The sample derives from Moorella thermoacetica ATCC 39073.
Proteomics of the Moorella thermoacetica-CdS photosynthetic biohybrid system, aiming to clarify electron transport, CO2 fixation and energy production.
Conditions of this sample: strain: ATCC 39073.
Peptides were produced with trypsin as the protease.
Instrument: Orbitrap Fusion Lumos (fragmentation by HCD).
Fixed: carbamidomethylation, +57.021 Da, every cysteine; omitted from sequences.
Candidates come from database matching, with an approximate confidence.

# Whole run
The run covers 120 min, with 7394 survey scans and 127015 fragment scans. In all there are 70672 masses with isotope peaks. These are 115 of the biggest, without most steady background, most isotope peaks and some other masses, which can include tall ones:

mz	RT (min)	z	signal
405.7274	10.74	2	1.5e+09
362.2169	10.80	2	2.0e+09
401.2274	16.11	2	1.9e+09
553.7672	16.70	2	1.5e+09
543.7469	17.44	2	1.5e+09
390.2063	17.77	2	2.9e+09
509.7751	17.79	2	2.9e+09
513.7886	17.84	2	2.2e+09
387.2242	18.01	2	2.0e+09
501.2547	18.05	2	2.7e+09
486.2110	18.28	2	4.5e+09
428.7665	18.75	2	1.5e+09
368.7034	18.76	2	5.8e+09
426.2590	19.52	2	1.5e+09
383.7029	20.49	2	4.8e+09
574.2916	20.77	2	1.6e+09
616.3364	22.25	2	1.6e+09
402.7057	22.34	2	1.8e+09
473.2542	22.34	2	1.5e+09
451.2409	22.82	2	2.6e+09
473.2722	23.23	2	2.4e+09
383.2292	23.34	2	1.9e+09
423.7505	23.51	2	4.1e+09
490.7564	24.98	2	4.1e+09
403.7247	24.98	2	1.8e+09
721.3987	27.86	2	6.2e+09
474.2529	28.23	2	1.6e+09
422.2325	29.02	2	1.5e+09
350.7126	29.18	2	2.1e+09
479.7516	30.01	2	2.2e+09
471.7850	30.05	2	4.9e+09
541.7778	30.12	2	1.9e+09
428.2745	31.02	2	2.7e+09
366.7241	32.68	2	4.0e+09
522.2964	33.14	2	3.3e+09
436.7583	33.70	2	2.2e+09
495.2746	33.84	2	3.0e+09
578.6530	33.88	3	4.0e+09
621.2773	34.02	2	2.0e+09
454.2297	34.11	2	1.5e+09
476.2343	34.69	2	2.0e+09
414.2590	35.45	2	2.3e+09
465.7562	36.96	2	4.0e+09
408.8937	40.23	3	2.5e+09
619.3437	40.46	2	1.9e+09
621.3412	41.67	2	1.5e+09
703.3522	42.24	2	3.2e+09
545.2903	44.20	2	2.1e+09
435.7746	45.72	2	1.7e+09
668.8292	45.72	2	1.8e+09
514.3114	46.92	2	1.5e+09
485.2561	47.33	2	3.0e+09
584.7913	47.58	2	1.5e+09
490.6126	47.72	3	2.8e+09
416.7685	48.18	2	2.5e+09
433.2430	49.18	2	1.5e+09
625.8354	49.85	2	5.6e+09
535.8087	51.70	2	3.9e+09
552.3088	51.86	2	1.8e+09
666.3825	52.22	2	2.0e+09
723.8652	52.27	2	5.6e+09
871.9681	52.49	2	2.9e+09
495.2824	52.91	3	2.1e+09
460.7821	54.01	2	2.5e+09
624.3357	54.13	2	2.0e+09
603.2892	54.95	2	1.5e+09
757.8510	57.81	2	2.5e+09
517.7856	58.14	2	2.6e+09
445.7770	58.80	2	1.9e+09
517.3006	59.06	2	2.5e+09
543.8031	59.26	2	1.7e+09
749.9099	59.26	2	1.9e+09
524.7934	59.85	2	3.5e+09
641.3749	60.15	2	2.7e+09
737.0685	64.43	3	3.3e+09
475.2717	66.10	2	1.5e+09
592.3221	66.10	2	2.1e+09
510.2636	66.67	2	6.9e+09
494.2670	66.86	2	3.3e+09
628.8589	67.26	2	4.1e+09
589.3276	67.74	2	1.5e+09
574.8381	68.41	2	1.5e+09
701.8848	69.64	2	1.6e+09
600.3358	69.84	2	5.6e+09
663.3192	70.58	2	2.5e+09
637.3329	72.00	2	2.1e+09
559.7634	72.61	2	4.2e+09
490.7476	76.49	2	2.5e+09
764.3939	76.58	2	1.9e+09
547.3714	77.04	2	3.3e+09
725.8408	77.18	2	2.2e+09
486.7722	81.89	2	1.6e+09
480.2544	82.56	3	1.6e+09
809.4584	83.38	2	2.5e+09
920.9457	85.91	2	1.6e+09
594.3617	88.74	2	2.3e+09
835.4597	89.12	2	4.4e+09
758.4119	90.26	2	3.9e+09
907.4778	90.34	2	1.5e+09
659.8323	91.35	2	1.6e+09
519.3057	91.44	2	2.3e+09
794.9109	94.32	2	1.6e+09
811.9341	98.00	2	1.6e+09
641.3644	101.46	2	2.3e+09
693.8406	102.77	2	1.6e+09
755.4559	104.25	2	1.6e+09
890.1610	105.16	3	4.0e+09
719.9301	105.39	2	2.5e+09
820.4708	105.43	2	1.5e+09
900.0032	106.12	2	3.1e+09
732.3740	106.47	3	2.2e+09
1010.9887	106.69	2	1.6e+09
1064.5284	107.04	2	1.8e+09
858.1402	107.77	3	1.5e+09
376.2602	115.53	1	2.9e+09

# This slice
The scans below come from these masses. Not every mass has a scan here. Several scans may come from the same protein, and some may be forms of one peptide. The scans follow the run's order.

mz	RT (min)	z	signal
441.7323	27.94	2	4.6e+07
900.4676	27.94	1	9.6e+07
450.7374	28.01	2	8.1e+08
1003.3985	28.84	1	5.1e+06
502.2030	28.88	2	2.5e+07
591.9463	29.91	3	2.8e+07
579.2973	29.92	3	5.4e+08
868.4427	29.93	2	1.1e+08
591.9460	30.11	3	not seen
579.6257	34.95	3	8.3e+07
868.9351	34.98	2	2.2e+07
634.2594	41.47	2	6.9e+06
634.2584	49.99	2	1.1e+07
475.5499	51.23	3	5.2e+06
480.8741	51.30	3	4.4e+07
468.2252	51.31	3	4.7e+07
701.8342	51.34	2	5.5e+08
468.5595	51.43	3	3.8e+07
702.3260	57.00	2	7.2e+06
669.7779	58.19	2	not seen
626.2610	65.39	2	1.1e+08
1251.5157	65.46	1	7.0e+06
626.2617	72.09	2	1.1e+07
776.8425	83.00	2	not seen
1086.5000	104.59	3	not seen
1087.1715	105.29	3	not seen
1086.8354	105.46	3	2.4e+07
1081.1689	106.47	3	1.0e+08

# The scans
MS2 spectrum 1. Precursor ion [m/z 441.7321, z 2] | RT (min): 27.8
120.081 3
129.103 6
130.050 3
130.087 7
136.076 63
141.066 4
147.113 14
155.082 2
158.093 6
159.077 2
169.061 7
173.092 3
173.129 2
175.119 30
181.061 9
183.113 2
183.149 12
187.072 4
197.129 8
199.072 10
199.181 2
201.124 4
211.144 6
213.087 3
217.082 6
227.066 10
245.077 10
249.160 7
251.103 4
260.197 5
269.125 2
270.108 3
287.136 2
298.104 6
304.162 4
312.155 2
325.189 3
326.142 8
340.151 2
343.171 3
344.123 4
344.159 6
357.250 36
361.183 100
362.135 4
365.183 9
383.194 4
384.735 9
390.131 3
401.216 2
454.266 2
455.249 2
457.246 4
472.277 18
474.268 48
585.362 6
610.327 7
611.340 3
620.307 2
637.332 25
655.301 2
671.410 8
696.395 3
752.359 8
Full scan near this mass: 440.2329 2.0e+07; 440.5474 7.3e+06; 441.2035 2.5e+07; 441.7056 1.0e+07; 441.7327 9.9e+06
Assigned peaks:
357.250,y3
472.277,y4
147.113,y1
130.087,y1-NH3
169.061,b2-H2O
298.104,b3
129.103,y1-H2O
585.362,y5
260.197,y2
187.072,b2
270.108,a3
696.395,y6
159.077,a2
455.249,y4-NH3
454.266,y4-H2O
Hits:
* EGE[Dehydrated]IDPIK (0.85)
Source protein: Carbon monoxide dehydrogenase/acetyl-CoA synthase subunit alpha (P27988)

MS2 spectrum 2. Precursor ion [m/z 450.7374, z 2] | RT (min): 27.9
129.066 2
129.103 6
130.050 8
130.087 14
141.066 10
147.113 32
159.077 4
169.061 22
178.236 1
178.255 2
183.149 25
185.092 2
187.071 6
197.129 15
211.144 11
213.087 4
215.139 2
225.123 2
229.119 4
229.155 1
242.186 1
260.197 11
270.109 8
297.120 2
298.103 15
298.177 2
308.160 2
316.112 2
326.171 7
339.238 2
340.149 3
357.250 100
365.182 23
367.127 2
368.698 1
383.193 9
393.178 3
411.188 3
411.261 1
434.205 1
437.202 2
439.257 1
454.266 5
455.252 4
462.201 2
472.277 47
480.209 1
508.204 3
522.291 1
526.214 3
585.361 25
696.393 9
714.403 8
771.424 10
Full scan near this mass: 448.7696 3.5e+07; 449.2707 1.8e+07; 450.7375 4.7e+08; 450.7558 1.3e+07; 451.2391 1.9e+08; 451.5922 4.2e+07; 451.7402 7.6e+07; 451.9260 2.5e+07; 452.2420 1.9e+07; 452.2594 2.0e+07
Against scan 1, this peptide measures about 18.01 Da heavier. The peaks in common include that scan's b2, y1, y2, y3, y4 and y5. Shifted by that mass: that scan's b3 to 316.112, y6 to 714.403.
Assigned peaks:
357.250,y3
472.277,y4
147.113,y1
585.361,y5
183.149,int PI-CO
169.061,b2-H2O
298.103,b3-H2O
130.087,y1-NH3
260.197,y2
211.144,int PI
771.424,y7
696.393,y6-H2O
714.403,y6
326.171,int IDP
187.071,b2
129.103,y1-H2O
454.266,y4-H2O
159.077,a2
229.119,int ID
455.252,y4-NH3
213.087,int DP
526.214,b5-H2O
411.188,b4-H2O
339.238,y3-H2O
185.092,int DP-CO
316.112,b3
439.257,int IDPI
242.186,y2-H2O
Hits:
* EGEIDPIK (0.99)
Source protein: Carbon monoxide dehydrogenase/acetyl-CoA synthase subunit alpha (P27988)

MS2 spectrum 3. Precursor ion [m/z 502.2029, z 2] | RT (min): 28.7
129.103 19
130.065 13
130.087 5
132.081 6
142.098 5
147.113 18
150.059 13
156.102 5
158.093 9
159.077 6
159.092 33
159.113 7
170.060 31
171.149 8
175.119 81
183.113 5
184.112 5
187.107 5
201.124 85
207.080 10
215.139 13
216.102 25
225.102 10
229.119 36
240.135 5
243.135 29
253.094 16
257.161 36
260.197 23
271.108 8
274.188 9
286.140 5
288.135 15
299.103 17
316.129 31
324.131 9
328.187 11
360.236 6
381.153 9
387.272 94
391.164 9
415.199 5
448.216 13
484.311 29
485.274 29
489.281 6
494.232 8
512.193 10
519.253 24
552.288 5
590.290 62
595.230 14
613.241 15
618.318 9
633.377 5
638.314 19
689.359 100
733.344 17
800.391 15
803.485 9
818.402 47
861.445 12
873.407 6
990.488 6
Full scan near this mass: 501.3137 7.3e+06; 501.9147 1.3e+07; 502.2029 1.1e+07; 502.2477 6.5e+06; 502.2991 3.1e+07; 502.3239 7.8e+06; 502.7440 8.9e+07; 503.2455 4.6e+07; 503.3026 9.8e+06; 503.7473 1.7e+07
Assigned peaks:
253.094,b2
613.241,b6
595.230,b6-H2O
150.059,y1
512.193,b5
225.102,a2
207.080,y2
324.131,b3
391.164,y4
381.153,b4
Hits:
* DHAGMTPSGM (0.90)
Source protein: Carbon monoxide dehydrogenase/acetyl-CoA synthase subunit alpha (P27988)

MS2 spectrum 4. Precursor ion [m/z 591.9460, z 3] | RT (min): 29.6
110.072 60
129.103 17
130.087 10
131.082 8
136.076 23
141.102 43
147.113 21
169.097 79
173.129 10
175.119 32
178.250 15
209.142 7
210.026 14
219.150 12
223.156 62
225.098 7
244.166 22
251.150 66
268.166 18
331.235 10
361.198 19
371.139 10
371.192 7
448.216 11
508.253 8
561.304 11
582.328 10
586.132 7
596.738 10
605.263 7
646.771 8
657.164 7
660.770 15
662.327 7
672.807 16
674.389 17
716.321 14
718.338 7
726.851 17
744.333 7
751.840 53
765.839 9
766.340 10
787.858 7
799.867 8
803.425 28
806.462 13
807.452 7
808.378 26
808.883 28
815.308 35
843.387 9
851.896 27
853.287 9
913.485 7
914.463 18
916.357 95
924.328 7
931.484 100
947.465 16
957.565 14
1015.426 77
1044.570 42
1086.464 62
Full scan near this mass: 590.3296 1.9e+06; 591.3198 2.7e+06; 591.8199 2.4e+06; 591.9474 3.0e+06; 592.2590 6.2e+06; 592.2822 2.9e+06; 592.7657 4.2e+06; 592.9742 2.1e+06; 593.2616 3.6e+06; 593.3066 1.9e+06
Assigned peaks:
110.072,imm H
808.883,y14++ isotope
851.896,y15++
808.378,y14++
136.076,imm Y
244.166,y2
147.113,y1
129.103,y1-H2O
726.851,y13++
660.770,b12++
596.738,b11++
130.087,y1-NH3
766.340,b14++ isotope
843.387,y15-NH3++
765.839,b14++
131.082,a2
799.867,y14-NH3++
718.338,y13-NH3++
Hits:
* ASYEINHAGPNQPIPK + a calcium ion in place of two protons (+37.947 Da) (site open) (0.40)
Source protein: Carbon monoxide dehydrogenase/acetyl-CoA synthase subunit alpha (P27988), if the peptide is right

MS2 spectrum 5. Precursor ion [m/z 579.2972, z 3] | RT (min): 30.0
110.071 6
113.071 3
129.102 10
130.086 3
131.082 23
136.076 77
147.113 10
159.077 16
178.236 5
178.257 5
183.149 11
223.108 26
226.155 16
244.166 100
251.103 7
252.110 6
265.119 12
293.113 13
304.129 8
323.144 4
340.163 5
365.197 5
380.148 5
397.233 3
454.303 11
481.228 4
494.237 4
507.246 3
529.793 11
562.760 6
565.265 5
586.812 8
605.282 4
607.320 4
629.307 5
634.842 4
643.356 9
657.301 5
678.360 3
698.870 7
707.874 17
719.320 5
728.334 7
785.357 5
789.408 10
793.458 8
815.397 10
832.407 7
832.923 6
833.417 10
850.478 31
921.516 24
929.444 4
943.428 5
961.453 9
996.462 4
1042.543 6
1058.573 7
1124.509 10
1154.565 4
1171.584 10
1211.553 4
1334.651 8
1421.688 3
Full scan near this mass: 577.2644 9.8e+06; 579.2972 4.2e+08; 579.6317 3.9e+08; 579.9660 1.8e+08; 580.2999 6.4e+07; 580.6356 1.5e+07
Assigned peaks:
244.166,y2
136.076,imm Y
850.478,y8
223.108,int SY-CO
921.516,y9
131.082,a2
707.874,y13++
159.077,b2
226.155,y2-H2O
293.113,int YE
265.119,int YE-CO
529.793,y10++
454.303,y4
789.408,y14++
147.113,y1
129.102,y1-H2O
643.356,y12++
793.458,y7
304.129,b3-H2O
586.812,y11++
251.103,int SY
1058.573,y10
698.870,y13-H2O++
110.071,imm H
252.110,int NH
832.923,y15++
943.428,b9
380.148,int SYE
340.163,int PNQ
494.237,int EINH
323.144,int NHA
634.842,y12-NH3++
397.233,y7++
130.086,y1-NH3
Hits:
* ASYEINHAGPNQPIPK (0.99)
Source protein: Carbon monoxide dehydrogenase/acetyl-CoA synthase subunit alpha (P27988)

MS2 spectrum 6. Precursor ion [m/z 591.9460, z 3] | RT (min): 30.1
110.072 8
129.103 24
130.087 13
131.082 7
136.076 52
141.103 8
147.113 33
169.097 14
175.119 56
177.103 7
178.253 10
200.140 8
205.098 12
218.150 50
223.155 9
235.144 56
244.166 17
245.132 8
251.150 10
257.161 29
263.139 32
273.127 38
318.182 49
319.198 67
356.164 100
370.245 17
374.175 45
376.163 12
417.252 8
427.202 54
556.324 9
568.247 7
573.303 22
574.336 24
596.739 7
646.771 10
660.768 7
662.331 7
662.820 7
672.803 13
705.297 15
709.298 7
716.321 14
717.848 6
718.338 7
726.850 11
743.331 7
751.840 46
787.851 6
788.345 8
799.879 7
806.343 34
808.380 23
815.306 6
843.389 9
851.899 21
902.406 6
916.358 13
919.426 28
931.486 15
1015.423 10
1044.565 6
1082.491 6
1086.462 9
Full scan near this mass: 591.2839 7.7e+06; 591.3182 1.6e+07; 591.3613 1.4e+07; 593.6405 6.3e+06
Compared with scan 5, this peptide measures about 37.95 Da heavier. Shared peaks include that scan's y1 and y2. Moved by the same mass, divided by the ion's charge: that scan's y13++ to 726.850, y14++ to 808.380, y15++ to 851.899.
Assigned peaks:
136.076,imm Y
147.113,y1
129.103,y1-H2O
808.380,y14++
851.899,y15++
244.166,y2
130.087,y1-NH3
726.850,y13++
843.389,y15-NH3++
110.072,imm H
709.298,b13++
596.739,b11++
660.768,b12++
131.082,a2
718.338,y13-NH3++
717.848,y13-H2O++
Hits:
* ASYEINHAGPNQPIPK with a calcium ion in place of two protons (+37.947 Da) (unlocalised) (0.90)
Source protein: Carbon monoxide dehydrogenase/acetyl-CoA synthase subunit alpha (P27988)

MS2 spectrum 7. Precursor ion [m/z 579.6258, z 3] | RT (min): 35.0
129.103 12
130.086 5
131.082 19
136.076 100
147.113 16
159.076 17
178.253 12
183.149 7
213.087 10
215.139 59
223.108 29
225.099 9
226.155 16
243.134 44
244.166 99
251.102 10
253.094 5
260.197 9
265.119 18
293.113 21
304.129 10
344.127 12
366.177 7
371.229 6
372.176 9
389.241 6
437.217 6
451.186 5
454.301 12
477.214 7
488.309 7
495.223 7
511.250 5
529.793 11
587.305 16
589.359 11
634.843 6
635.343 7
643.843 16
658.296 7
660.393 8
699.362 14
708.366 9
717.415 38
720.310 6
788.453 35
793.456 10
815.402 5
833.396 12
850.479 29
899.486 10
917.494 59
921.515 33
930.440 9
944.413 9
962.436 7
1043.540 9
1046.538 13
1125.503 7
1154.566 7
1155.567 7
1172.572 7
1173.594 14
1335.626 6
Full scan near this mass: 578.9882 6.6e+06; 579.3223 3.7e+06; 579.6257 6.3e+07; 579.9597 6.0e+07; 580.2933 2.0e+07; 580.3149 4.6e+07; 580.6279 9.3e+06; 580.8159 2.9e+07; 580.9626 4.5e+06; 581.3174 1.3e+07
Compared with scan 5, this peptide measures about 0.99 Da heavier. Shared peaks include that scan's b2, y1, y2, y4, y7, y8, y9 and y10++. Moved by the same mass, divided by the ion's charge: scan 5's b9 to 944.413, y11++ to 587.305, y12++ to 643.843, y13++ to 708.366.
Assigned peaks:
136.076,imm Y
244.166,y2
215.139,int EI-CO
243.134,int EI
921.515,y9
850.479,y8
223.108,int SY-CO
293.113,int YE
131.082,a2
265.119,int YE-CO
159.076,b2
147.113,y1
587.305,y11++
226.155,y2-H2O
643.843,y12++
699.362,y13-H2O++
1173.594,y11
129.103,y1-H2O
454.301,y4
529.793,y10++
251.102,int SY
793.456,y7
304.129,b3-H2O
708.366,y13++
225.099,int N[Deamidated]H-CO
944.413,b9
366.177,int IN[Deamidated]H
495.223,int EIN[Deamidated]H
437.217,int IN[Deamidated]HA
130.086,y1-NH3
451.186,b4
253.094,int N[Deamidated]H
Hits:
* ASYEIN[Deamidated]HAGPNQPIPK (0.99)
Source protein: Carbon monoxide dehydrogenase/acetyl-CoA synthase subunit alpha (P27988)

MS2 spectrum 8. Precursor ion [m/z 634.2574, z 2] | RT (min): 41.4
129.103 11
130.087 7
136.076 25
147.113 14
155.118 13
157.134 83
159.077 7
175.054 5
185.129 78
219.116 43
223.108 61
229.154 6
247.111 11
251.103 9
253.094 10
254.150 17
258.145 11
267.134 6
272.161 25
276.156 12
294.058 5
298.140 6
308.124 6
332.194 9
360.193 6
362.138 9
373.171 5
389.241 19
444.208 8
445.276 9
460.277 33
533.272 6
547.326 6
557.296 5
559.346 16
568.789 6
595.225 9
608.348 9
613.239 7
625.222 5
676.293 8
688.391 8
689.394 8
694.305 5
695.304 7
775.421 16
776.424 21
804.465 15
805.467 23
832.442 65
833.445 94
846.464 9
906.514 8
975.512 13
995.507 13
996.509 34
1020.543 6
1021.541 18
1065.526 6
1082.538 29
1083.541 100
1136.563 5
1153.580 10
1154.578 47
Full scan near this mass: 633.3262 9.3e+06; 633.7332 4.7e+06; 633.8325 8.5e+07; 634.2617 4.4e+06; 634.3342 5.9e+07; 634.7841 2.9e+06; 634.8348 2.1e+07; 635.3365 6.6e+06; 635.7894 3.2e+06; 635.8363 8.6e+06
Assigned peaks:
253.094,b2
595.225,b6-H2O
613.239,b6
267.134,y2
Hits:
* DHAGMTPSGM[Oxidation]TF (0.40)
Source protein: Carbon monoxide dehydrogenase/acetyl-CoA synthase subunit alpha (P27988), if the peptide is right

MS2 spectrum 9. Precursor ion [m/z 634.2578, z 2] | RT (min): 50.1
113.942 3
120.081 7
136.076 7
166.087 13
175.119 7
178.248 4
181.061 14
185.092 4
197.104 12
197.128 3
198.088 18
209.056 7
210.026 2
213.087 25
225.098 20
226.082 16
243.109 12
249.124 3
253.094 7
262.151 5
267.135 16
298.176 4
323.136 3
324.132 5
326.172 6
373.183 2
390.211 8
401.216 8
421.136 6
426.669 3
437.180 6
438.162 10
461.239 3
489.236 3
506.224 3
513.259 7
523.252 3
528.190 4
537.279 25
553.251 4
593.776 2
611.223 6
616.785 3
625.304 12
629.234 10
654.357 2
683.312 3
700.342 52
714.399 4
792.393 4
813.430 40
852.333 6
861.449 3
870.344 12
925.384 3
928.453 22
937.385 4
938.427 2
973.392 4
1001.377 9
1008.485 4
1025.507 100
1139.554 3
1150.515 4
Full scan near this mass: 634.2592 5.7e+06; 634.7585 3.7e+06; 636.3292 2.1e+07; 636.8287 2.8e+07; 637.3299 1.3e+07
Assigned peaks:
225.098,a2
267.135,y2
166.087,y1
870.344,b9
629.234,b6
1001.377,b10
253.094,b2
120.081,imm F
611.223,b6-H2O
852.333,b9-H2O
324.132,b3
937.385,b10-CH4SO
528.190,b5
973.392,a10
426.669,b9-H2O++
249.124,y2-H2O
Hits:
* DHAGM[Oxidation]TPSGMTF (0.99)
Source protein: Carbon monoxide dehydrogenase/acetyl-CoA synthase subunit alpha (P27988)

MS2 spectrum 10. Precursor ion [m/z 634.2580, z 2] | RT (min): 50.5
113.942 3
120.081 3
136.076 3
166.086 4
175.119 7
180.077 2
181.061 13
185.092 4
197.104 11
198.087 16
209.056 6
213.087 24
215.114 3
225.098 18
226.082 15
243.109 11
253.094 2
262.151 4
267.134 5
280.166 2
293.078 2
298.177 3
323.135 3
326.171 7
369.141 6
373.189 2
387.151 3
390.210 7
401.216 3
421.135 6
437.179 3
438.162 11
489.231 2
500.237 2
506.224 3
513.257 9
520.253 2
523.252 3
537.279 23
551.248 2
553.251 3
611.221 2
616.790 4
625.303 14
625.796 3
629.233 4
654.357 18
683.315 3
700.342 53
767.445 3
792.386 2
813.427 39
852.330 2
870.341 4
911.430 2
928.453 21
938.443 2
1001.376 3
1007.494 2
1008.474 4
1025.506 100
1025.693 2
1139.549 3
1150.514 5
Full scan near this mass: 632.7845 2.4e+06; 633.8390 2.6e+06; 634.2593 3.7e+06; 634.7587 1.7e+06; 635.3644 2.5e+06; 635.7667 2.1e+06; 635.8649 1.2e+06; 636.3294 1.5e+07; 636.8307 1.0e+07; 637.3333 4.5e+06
The same precursor as scan 9 and at about the same time. Recurring here: scan 9's b2, b6, b9, b10, y1 and y2.
Assigned peaks:
225.098,a2
267.134,y2
870.341,b9
629.233,b6
166.086,y1
1001.376,b10
120.081,imm F
253.094,b2
611.221,b6-H2O
852.330,b9-H2O
Hits:
* DHAGM[Oxidation]TPSGMTF (0.80)
Source protein: Carbon monoxide dehydrogenase/acetyl-CoA synthase subunit alpha (P27988), if the peptide is right

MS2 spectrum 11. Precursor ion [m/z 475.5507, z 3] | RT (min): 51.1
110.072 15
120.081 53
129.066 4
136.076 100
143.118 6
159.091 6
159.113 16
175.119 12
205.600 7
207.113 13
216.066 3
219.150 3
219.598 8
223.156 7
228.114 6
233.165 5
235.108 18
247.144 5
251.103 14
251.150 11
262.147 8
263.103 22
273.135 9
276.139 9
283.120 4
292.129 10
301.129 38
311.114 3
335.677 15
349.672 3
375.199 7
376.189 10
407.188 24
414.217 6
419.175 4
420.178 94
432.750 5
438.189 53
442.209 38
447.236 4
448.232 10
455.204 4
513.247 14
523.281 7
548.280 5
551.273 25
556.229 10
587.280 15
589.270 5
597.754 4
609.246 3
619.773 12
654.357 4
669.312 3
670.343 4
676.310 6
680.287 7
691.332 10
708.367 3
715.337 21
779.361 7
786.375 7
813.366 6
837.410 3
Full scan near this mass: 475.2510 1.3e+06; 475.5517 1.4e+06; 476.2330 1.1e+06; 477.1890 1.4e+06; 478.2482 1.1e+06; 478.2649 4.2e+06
Assigned peaks:
136.076,imm Y
159.113,a2
175.119,y1
619.773,y10++
376.189,y3
548.280,y5
447.236,y4
669.312,y11++
Hits:
* SVNDYLYTASNR and a sodium ion in place of a proton (+21.982 Da), position not fixed by the fragments (0.30)
Source protein: Carbon monoxide dehydrogenase/acetyl-CoA synthase subunit alpha (P27988), if the peptide is right

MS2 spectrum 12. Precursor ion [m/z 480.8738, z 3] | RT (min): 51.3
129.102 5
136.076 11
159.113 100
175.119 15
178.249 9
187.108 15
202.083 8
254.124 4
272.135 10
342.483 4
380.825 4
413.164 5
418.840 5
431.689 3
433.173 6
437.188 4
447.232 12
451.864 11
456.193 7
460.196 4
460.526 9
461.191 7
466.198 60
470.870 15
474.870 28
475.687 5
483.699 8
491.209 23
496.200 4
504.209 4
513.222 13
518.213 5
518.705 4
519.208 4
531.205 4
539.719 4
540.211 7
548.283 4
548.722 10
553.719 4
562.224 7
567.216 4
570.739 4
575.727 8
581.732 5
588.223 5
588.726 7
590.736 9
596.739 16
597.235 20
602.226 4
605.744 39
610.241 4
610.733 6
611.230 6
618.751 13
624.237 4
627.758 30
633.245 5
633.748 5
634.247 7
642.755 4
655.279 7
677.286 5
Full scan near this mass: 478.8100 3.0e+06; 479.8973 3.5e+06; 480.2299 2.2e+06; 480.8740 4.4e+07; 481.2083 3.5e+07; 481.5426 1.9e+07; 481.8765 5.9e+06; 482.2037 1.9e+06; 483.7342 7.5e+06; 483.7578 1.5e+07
Assigned peaks: no assignments
Hits: unknown

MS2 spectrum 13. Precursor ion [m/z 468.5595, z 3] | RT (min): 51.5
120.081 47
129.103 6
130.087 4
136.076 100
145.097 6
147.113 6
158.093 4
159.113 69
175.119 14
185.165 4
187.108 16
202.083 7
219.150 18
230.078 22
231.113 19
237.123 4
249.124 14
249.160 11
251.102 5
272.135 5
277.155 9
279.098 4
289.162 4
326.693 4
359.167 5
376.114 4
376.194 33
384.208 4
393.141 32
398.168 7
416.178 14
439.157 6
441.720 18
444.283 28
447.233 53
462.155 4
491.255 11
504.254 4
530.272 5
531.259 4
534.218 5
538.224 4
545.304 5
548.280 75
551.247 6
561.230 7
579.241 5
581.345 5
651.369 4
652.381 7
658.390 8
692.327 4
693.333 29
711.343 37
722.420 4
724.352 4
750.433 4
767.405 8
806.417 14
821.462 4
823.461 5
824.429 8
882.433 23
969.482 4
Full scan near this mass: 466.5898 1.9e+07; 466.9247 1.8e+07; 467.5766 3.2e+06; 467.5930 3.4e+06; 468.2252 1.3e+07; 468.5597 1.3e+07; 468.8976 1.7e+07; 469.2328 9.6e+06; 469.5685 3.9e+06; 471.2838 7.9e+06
Assigned peaks:
136.076,imm Y
548.280,y5
159.113,a2
447.233,y4
711.343,y6
376.194,y3
393.141,int NDY
693.333,y6-H2O
230.078,int ND
187.108,b2
416.178,b4
175.119,y1
806.417,y7-H2O
249.160,int YL-CO
277.155,int YL
824.429,y7
398.168,b4-H2O
202.083,int SN
561.230,b5-H2O
551.247,a5
359.167,y3-NH3
579.241,b5
251.102,int DY-CO
272.135,y2-NH3
530.272,y5-H2O
692.327,b6
969.482,y8-H2O
279.098,int DY
289.162,y2
158.093,y1-NH3
Hits:
* SVNDYLYTASNR selected as M+1 (0.99)
Source protein: Carbon monoxide dehydrogenase/acetyl-CoA synthase subunit alpha (P27988)

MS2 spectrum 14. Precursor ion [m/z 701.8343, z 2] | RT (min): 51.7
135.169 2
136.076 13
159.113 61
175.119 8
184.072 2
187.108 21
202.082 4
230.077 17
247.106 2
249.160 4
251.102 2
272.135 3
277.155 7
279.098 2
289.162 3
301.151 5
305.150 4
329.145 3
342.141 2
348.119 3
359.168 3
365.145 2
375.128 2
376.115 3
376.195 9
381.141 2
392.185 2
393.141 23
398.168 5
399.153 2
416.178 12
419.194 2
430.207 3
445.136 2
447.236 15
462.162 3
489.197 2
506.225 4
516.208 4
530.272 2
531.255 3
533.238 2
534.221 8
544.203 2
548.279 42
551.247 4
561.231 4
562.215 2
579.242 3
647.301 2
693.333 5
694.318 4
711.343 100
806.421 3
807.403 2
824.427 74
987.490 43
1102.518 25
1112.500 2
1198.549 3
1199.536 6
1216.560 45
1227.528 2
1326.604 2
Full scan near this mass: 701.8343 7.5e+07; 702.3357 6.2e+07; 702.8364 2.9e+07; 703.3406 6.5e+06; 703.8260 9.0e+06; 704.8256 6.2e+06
Assigned peaks:
711.343,y6
824.427,y7
159.113,a2
1216.560,y10
987.490,y8
548.279,y5
1102.518,y9
393.141,int NDY
187.108,b2
230.077,int ND
447.236,y4
136.076,imm Y
416.178,b4
376.195,y3
175.119,y1
277.155,int YL
1199.536,y10-NH3
398.168,b4-H2O
301.151,b3
694.318,y6-NH3
202.082,int SN
551.247,a5
506.225,int NDYL
561.231,b5-H2O
249.160,int YL-CO
359.168,y3-NH3
289.162,y2
806.421,y7-H2O
272.135,y2-NH3
329.145,int VND
1198.549,y10-H2O
579.242,b5
531.255,y5-NH3
430.207,y4-NH3
562.215,b5-NH3
807.403,y7-NH3
251.102,int DY-CO
279.098,int DY
399.153,b4-NH3
392.185,int DYL
184.072,int SN-H2O
530.272,y5-H2O
Hits:
* SVNDYLYTASNR (0.99)
Source protein: Carbon monoxide dehydrogenase/acetyl-CoA synthase subunit alpha (P27988)

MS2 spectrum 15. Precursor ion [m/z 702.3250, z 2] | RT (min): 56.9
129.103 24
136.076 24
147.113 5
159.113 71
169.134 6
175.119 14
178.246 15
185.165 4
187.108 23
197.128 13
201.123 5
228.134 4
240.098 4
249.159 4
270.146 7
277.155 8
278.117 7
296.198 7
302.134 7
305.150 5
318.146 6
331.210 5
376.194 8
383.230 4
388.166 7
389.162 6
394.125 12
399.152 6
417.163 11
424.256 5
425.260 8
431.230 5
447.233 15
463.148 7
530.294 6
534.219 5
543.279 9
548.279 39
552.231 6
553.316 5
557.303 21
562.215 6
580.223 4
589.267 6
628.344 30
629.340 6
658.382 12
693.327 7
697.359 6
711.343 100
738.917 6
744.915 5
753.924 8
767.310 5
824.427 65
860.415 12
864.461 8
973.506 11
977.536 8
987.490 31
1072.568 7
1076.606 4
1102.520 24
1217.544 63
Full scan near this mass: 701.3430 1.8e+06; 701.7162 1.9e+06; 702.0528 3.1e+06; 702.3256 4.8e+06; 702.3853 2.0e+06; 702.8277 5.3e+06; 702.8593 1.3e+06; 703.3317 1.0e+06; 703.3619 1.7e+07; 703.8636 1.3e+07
Relative to scan 14, the neutral mass is about 0.98 Da heavier. The peaks in common include that scan's y1, y3, y4, y5, y6, y7, y8 and y9. Shifted by that mass: scan 14's b3 to 302.134, b4 to 417.163, b5 to 580.223, y10 to 1217.544.
Assigned peaks:
711.343,y6
159.113,a2
824.427,y7
1217.544,y10
548.279,y5
987.490,y8
136.076,imm Y
1102.520,y9
187.108,b2
447.233,y4
175.119,y1
394.125,int N[Deamidated]DY
417.163,b4
277.155,int YL
376.194,y3
693.327,parent-H2O++
302.134,b3
562.215,b5-H2O
399.152,b4-H2O
552.231,a5
580.223,b5
249.159,int YL-CO
Hits:
* SVN[Deamidated]DYLYTASNR (0.99)
Source protein: Carbon monoxide dehydrogenase/acetyl-CoA synthase subunit alpha (P27988)

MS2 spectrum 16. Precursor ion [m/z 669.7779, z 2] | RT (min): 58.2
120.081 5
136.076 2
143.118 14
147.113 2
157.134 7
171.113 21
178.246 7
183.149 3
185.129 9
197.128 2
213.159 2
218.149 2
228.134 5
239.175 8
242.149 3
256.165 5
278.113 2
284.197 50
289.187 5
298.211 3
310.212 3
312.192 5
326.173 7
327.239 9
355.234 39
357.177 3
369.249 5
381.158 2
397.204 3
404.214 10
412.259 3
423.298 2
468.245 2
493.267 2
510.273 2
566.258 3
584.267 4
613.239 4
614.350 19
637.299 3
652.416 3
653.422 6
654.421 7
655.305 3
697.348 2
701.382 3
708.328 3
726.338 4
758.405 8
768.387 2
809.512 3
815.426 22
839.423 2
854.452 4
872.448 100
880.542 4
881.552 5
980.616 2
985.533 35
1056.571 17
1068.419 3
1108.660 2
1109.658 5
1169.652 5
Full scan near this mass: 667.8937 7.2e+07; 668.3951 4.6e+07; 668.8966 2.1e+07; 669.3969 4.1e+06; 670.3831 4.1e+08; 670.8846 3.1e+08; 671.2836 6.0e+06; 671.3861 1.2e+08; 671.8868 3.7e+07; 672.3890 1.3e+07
Assigned peaks:
120.081,imm F
613.239,b6
1068.419,b11-H2O
381.158,b4
Hits:
* DHAGMTPSGMTFS (0.35)
Source protein: Carbon monoxide dehydrogenase/acetyl-CoA synthase subunit alpha (P27988), if the peptide is right

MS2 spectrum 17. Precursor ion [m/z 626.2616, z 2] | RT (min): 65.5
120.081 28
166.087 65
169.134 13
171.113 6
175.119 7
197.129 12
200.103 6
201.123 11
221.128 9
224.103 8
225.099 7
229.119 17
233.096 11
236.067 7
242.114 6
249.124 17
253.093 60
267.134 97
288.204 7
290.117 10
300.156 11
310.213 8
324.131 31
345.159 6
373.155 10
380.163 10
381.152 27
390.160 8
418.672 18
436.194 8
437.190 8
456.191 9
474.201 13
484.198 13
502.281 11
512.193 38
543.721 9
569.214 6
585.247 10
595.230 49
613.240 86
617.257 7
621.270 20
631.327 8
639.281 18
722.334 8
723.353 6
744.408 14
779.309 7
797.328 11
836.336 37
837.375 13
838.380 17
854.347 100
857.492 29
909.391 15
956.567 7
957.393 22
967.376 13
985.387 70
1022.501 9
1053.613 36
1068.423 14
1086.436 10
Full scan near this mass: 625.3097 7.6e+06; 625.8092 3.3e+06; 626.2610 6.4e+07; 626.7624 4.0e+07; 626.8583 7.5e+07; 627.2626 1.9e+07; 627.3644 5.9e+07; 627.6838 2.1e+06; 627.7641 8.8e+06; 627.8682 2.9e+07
Relative to scan 9, this peptide measures about 15.99 Da lighter. The peaks in common include that scan's b2, b3, y1 and y2. Moved by the same mass: scan 9's b5 to 512.193, b6 to 613.240, b9 to 854.347, b10 to 985.387.
Assigned peaks:
854.347,b9
267.134,y2
613.240,b6
985.387,b10
166.087,y1
253.093,b2
595.230,b6-H2O
512.193,b5
836.336,b9-H2O
324.131,b3
120.081,imm F
381.152,b4
957.393,a10
621.270,y6-H2O
639.281,y6
418.672,b9-H2O++
249.124,y2-H2O
1068.423,b11-H2O
474.201,int PSGMT
967.376,b10-H2O
484.198,a5
797.328,b8
233.096,int MT
1086.436,b11
585.247,a6
290.117,int GMT
373.155,int PSGM
380.163,y3-H2O
543.721,b11++
390.160,b8-H2O++
437.190,y4-H2O
224.103,int PSG-H2O
779.309,b8-H2O
225.099,a2
617.257,parent-H2O++
242.114,int PSG
Hits:
* DHAGMTPSGMTF (0.99)
Source protein: Carbon monoxide dehydrogenase/acetyl-CoA synthase subunit alpha (P27988)

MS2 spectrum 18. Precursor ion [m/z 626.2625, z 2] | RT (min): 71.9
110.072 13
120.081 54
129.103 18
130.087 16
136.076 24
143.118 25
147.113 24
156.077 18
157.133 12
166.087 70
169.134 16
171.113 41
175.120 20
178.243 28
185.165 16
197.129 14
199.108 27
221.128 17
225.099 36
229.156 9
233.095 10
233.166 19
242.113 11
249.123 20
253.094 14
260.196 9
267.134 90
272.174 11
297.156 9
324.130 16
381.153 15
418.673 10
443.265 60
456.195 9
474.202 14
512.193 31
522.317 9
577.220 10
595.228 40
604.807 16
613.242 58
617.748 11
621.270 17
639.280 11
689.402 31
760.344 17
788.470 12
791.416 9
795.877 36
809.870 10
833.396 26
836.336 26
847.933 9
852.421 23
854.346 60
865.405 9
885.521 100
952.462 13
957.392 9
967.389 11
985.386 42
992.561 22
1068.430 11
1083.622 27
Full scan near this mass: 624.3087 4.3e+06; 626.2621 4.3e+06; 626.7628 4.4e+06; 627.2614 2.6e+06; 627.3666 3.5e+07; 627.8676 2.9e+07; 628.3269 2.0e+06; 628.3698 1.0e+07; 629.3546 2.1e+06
The same precursor as scan 17, but 6 min later. The peaks in common include that scan's b4, b5, b6, b9, b10, y1, y2 and y6.
Assigned peaks:
267.134,y2
166.087,y1
854.346,b9
613.242,b6
120.081,imm F
985.386,b10
171.113,int TP-CO
595.228,b6-H2O
225.099,a2
512.193,b5
199.108,int TP
836.336,b9-H2O
249.123,y2-H2O
621.270,y6-H2O
324.130,b3
381.153,b4
474.202,int PSGMT
253.094,b2
110.072,imm H
1068.430,b11-H2O
617.748,parent-NH3++
242.113,int PSG
639.280,y6
233.095,int MT
418.673,b9-H2O++
957.392,a10
Hits:
* DHAGMTPSGMTF (0.99)
Source protein: Carbon monoxide dehydrogenase/acetyl-CoA synthase subunit alpha (P27988)

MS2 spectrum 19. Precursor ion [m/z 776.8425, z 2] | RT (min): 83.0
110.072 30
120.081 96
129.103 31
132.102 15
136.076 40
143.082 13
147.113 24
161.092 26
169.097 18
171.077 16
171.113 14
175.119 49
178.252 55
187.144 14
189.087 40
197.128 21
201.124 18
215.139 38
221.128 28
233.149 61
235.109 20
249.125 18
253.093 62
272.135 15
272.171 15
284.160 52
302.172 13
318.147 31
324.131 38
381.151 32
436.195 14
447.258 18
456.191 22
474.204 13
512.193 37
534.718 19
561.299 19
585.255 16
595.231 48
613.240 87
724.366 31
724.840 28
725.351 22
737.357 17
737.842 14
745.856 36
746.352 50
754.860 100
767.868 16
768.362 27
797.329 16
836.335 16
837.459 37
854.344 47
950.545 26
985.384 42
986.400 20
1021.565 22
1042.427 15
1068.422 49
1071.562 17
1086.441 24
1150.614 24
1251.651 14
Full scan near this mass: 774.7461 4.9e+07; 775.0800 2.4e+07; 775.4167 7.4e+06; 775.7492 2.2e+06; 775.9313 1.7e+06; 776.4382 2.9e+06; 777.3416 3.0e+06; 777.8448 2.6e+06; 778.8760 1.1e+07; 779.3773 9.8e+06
Relative to scan 18, the neutral mass is about 301.16 Da heavier. Shared peaks include that scan's b2, b3, b4, b5, b6, b9 and b10.
Assigned peaks:
120.081,imm F
613.240,b6
253.093,b2
233.149,y2
1068.422,b11-H2O
595.231,b6-H2O
854.344,b9
985.384,b10
215.139,y2-H2O
324.131,b3
512.193,b5
381.151,b4
110.072,imm H
1086.441,b11
534.718,b11-H2O++
836.335,b9-H2O
797.329,b8
132.102,y1
474.204,int PSGMT
302.172,y3-H2O
Hits:
* DHAGMTPSGMTFSTL (0.99)
Source protein: Carbon monoxide dehydrogenase/acetyl-CoA synthase subunit alpha (P27988)

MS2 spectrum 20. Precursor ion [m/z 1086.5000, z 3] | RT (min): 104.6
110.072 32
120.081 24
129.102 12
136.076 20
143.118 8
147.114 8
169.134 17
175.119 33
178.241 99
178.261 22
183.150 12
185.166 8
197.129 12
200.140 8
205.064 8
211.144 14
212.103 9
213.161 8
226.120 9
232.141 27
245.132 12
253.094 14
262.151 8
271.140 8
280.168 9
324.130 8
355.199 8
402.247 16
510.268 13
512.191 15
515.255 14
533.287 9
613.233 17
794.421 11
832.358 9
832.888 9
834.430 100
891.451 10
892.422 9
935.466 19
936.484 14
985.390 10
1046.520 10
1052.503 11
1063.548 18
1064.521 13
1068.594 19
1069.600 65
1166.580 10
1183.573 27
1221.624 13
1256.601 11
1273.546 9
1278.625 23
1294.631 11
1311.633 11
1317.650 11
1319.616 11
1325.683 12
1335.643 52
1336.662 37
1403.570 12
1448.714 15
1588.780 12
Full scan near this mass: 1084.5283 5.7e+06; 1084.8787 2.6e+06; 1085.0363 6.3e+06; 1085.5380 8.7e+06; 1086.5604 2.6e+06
Compared with scan 19, the neutral mass is about 1704.81 Da heavier. Recurring here: scan 19's b2, b3, b5, b6 and b10.
Assigned peaks:
834.430,y8
1335.643,y14
175.119,y1
110.072,imm H
232.141,y2
120.081,imm F
1278.625,y13
935.466,y9
1063.548,y10
613.233,b6
402.247,y4
1448.714,y15
512.191,b5
253.094,b2
1221.624,y12
1403.570,b14-H2O
1317.650,y14-H2O
985.390,b10
1046.520,y10-NH3
533.287,y5
324.130,b3
205.064,int GM[Oxidation]
Hits:
* DHAGMTPSGMTFSTLAGM[Oxidation]IGGGTQTPGFMGIGR (0.98)
Source protein: Carbon monoxide dehydrogenase/acetyl-CoA synthase subunit alpha (P27988)

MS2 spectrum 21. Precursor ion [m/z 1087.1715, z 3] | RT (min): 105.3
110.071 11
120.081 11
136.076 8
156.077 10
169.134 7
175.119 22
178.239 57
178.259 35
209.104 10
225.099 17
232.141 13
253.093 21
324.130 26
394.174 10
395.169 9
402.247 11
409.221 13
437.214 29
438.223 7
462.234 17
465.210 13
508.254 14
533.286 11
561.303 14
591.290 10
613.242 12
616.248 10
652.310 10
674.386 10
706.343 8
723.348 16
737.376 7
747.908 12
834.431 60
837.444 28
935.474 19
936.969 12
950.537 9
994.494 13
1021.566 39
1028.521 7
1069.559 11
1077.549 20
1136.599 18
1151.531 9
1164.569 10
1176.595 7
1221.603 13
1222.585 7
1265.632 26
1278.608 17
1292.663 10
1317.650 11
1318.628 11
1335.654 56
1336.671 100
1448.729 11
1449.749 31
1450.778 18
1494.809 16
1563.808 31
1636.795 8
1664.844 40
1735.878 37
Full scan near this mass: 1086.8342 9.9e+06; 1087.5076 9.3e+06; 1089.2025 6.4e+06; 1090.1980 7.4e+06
Assigned peaks:
834.431,y8
1335.654,y14
324.130,b3
175.119,y1
253.093,b2
935.474,y9
225.099,a2
1221.603,y12
232.141,y2
613.242,b6
402.247,y4
1448.729,y15
120.081,imm F
110.071,imm H
1317.650,y14-H2O
533.286,y5
1318.628,y14-NH3
616.248,b12-H2O++
1636.795,y17
1222.585,y25-NH3++
737.376,y7
Hits:
* DHAGMTPSGM[Oxidation]TFSTLAGMIGGGTQTPGFMGIGR selected as M+2 (0.90)
Source protein: Carbon monoxide dehydrogenase/acetyl-CoA synthase subunit alpha (P27988)

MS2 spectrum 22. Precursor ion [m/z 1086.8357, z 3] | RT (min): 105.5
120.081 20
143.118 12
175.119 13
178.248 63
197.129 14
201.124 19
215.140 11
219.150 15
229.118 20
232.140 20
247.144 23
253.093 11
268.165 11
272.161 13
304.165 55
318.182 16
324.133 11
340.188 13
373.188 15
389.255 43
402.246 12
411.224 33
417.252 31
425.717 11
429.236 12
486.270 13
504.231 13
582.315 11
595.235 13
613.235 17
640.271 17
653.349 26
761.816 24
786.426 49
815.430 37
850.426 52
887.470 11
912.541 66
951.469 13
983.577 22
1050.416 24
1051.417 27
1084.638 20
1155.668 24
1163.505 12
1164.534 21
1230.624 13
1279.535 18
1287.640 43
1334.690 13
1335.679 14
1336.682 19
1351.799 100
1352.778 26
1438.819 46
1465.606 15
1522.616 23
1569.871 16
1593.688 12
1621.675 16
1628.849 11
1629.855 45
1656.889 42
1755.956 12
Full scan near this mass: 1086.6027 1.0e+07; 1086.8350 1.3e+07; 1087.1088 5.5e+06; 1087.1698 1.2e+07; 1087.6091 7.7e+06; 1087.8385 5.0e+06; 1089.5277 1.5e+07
Assigned peaks:
850.426,y8
786.426,y8-CH4SO
1287.640,y14-CH4SO
120.081,imm F
232.140,y2
613.235,b6
595.235,b6-H2O
951.469,y9
1230.624,y13-CH4SO
175.119,y1
402.246,y4
324.133,b3
253.093,b2
425.717,y8++
887.470,y9-CH4SO
Hits:
* DHAGMTPSGMTFSTLAGMIGGGTQTPGFM[Oxidation]GIGR selected as M+1 (0.90)
Source protein: Carbon monoxide dehydrogenase/acetyl-CoA synthase subunit alpha (P27988)

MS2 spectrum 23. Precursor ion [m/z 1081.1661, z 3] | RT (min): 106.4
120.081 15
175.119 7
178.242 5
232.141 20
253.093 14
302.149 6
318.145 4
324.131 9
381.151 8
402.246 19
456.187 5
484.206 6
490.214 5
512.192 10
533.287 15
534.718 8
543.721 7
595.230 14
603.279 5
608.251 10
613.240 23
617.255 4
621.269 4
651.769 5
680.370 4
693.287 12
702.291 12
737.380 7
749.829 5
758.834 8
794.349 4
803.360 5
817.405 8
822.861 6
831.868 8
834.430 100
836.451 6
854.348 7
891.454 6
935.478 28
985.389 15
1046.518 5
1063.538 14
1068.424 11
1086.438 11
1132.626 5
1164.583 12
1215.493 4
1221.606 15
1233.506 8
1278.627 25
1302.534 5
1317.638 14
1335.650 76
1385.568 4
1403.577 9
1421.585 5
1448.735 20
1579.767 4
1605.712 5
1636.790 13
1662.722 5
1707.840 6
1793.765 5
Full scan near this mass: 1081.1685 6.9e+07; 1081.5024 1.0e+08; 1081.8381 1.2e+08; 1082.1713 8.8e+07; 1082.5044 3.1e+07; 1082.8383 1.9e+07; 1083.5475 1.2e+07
Against scan 20, the neutral mass is about 16.00 Da lighter. Recurring here: that scan's y5, y8, y9, y10, y12, y13, y14 and y15.
Assigned peaks:
834.430,y8
1335.650,y14
935.478,y9
1278.627,y13
613.240,b6
232.141,y2
1448.735,y15
402.246,y4
985.389,b10
533.287,y5
1221.606,y12
120.081,imm F
1063.538,y10
253.093,b2
1317.638,y14-H2O
595.230,b6-H2O
1636.790,y17
702.291,b14-H2O++
1164.583,y11
1068.424,b11-H2O
1086.438,b11
512.192,b5
608.251,b12-H2O++
1403.577,b14-H2O
324.131,b3
1233.506,b12
534.718,b11-H2O++
758.834,b15-H2O++
381.151,b4
817.405,y8-NH3
831.868,b17++
737.380,y7
175.119,y1
854.348,b9
543.721,b11++
822.861,b17-H2O++
1707.840,y18
302.149,int PGF
1046.518,y10-NH3
1421.585,b14
1605.712,b16
803.360,b16++
1302.534,b13-H2O
1662.722,b17
651.769,b13-H2O++
490.214,int PGFMG
1793.765,b18
1215.493,b12-H2O
617.255,b12++
621.269,int PSGMTF
794.349,b16-H2O++
1579.767,y16
Hits:
* DHAGMTPSGMTFSTLAGMIGGGTQTPGFMGIGR (0.99)
Source protein: Carbon monoxide dehydrogenase/acetyl-CoA synthase subunit alpha (P27988)

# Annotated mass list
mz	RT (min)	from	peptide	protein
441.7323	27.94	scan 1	EGE[Dehydrated]IDPIK	Carbon monoxide dehydrogenase/acetyl-CoA synthase subunit alpha (P27988)
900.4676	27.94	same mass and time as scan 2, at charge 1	EGEIDPIK	Carbon monoxide dehydrogenase/acetyl-CoA synthase subunit alpha (P27988)
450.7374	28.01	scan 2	EGEIDPIK	Carbon monoxide dehydrogenase/acetyl-CoA synthase subunit alpha (P27988)
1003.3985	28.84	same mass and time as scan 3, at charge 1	DHAGMTPSGM	Carbon monoxide dehydrogenase/acetyl-CoA synthase subunit alpha (P27988)
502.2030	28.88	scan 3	DHAGMTPSGM	Carbon monoxide dehydrogenase/acetyl-CoA synthase subunit alpha (P27988)
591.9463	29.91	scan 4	ASYEINHAGPNQPIPK + a calcium ion in place of two protons (+37.947 Da) (site open) (only a guess)	Carbon monoxide dehydrogenase/acetyl-CoA synthase subunit alpha (P27988), if the peptide is right
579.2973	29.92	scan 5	ASYEINHAGPNQPIPK	Carbon monoxide dehydrogenase/acetyl-CoA synthase subunit alpha (P27988)
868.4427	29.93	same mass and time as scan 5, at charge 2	ASYEINHAGPNQPIPK	Carbon monoxide dehydrogenase/acetyl-CoA synthase subunit alpha (P27988)
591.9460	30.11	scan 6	ASYEINHAGPNQPIPK + a calcium ion in place of two protons (+37.947 Da) (site open)	Carbon monoxide dehydrogenase/acetyl-CoA synthase subunit alpha (P27988)
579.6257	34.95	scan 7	ASYEIN[Deamidated]HAGPNQPIPK	Carbon monoxide dehydrogenase/acetyl-CoA synthase subunit alpha (P27988)
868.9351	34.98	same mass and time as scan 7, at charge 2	ASYEIN[Deamidated]HAGPNQPIPK	Carbon monoxide dehydrogenase/acetyl-CoA synthase subunit alpha (P27988)
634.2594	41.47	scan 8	DHAGMTPSGM[Oxidation]TF (only a guess)	Carbon monoxide dehydrogenase/acetyl-CoA synthase subunit alpha (P27988), if the peptide is right
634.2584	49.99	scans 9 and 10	DHAGM[Oxidation]TPSGMTF	Carbon monoxide dehydrogenase/acetyl-CoA synthase subunit alpha (P27988)
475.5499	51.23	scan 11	SVNDYLYTASNR, carrying a sodium ion in place of a proton (+21.982 Da) at an undetermined site (only a guess)	Carbon monoxide dehydrogenase/acetyl-CoA synthase subunit alpha (P27988), if the peptide is right
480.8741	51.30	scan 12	unassigned	-
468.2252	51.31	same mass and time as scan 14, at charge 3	SVNDYLYTASNR	Carbon monoxide dehydrogenase/acetyl-CoA synthase subunit alpha (P27988)
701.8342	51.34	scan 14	SVNDYLYTASNR	Carbon monoxide dehydrogenase/acetyl-CoA synthase subunit alpha (P27988)
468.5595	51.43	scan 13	SVNDYLYTASNR selected as M+1	Carbon monoxide dehydrogenase/acetyl-CoA synthase subunit alpha (P27988)
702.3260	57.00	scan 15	SVN[Deamidated]DYLYTASNR	Carbon monoxide dehydrogenase/acetyl-CoA synthase subunit alpha (P27988)
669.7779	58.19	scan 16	DHAGMTPSGMTFS (only a guess)	Carbon monoxide dehydrogenase/acetyl-CoA synthase subunit alpha (P27988), if the peptide is right
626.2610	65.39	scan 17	DHAGMTPSGMTF	Carbon monoxide dehydrogenase/acetyl-CoA synthase subunit alpha (P27988)
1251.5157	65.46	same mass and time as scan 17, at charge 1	DHAGMTPSGMTF	Carbon monoxide dehydrogenase/acetyl-CoA synthase subunit alpha (P27988)
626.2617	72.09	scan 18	DHAGMTPSGMTF	Carbon monoxide dehydrogenase/acetyl-CoA synthase subunit alpha (P27988)
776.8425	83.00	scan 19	DHAGMTPSGMTFSTL	Carbon monoxide dehydrogenase/acetyl-CoA synthase subunit alpha (P27988)
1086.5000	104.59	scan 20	DHAGMTPSGMTFSTLAGM[Oxidation]IGGGTQTPGFMGIGR	Carbon monoxide dehydrogenase/acetyl-CoA synthase subunit alpha (P27988)
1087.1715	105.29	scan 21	DHAGMTPSGM[Oxidation]TFSTLAGMIGGGTQTPGFMGIGR selected as M+2	Carbon monoxide dehydrogenase/acetyl-CoA synthase subunit alpha (P27988)
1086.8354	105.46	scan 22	DHAGMTPSGMTFSTLAGMIGGGTQTPGFM[Oxidation]GIGR selected as M+1	Carbon monoxide dehydrogenase/acetyl-CoA synthase subunit alpha (P27988)
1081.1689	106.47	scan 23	DHAGMTPSGMTFSTLAGMIGGGTQTPGFMGIGR	Carbon monoxide dehydrogenase/acetyl-CoA synthase subunit alpha (P27988)

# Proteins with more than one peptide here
- Scans 1, 2, 3, 5, 6, 7, 9, 13, 14, 15, 17, 18, 19, 20, 21, 22 and 23: 7 peptides of Carbon monoxide dehydrogenase/acetyl-CoA synthase subunit alpha (P27988). These scans cover residues 538-561, 566-577 and 617-649 of its 729 residues. Scans 4, 8, 10, 11 and 16 may belong here too.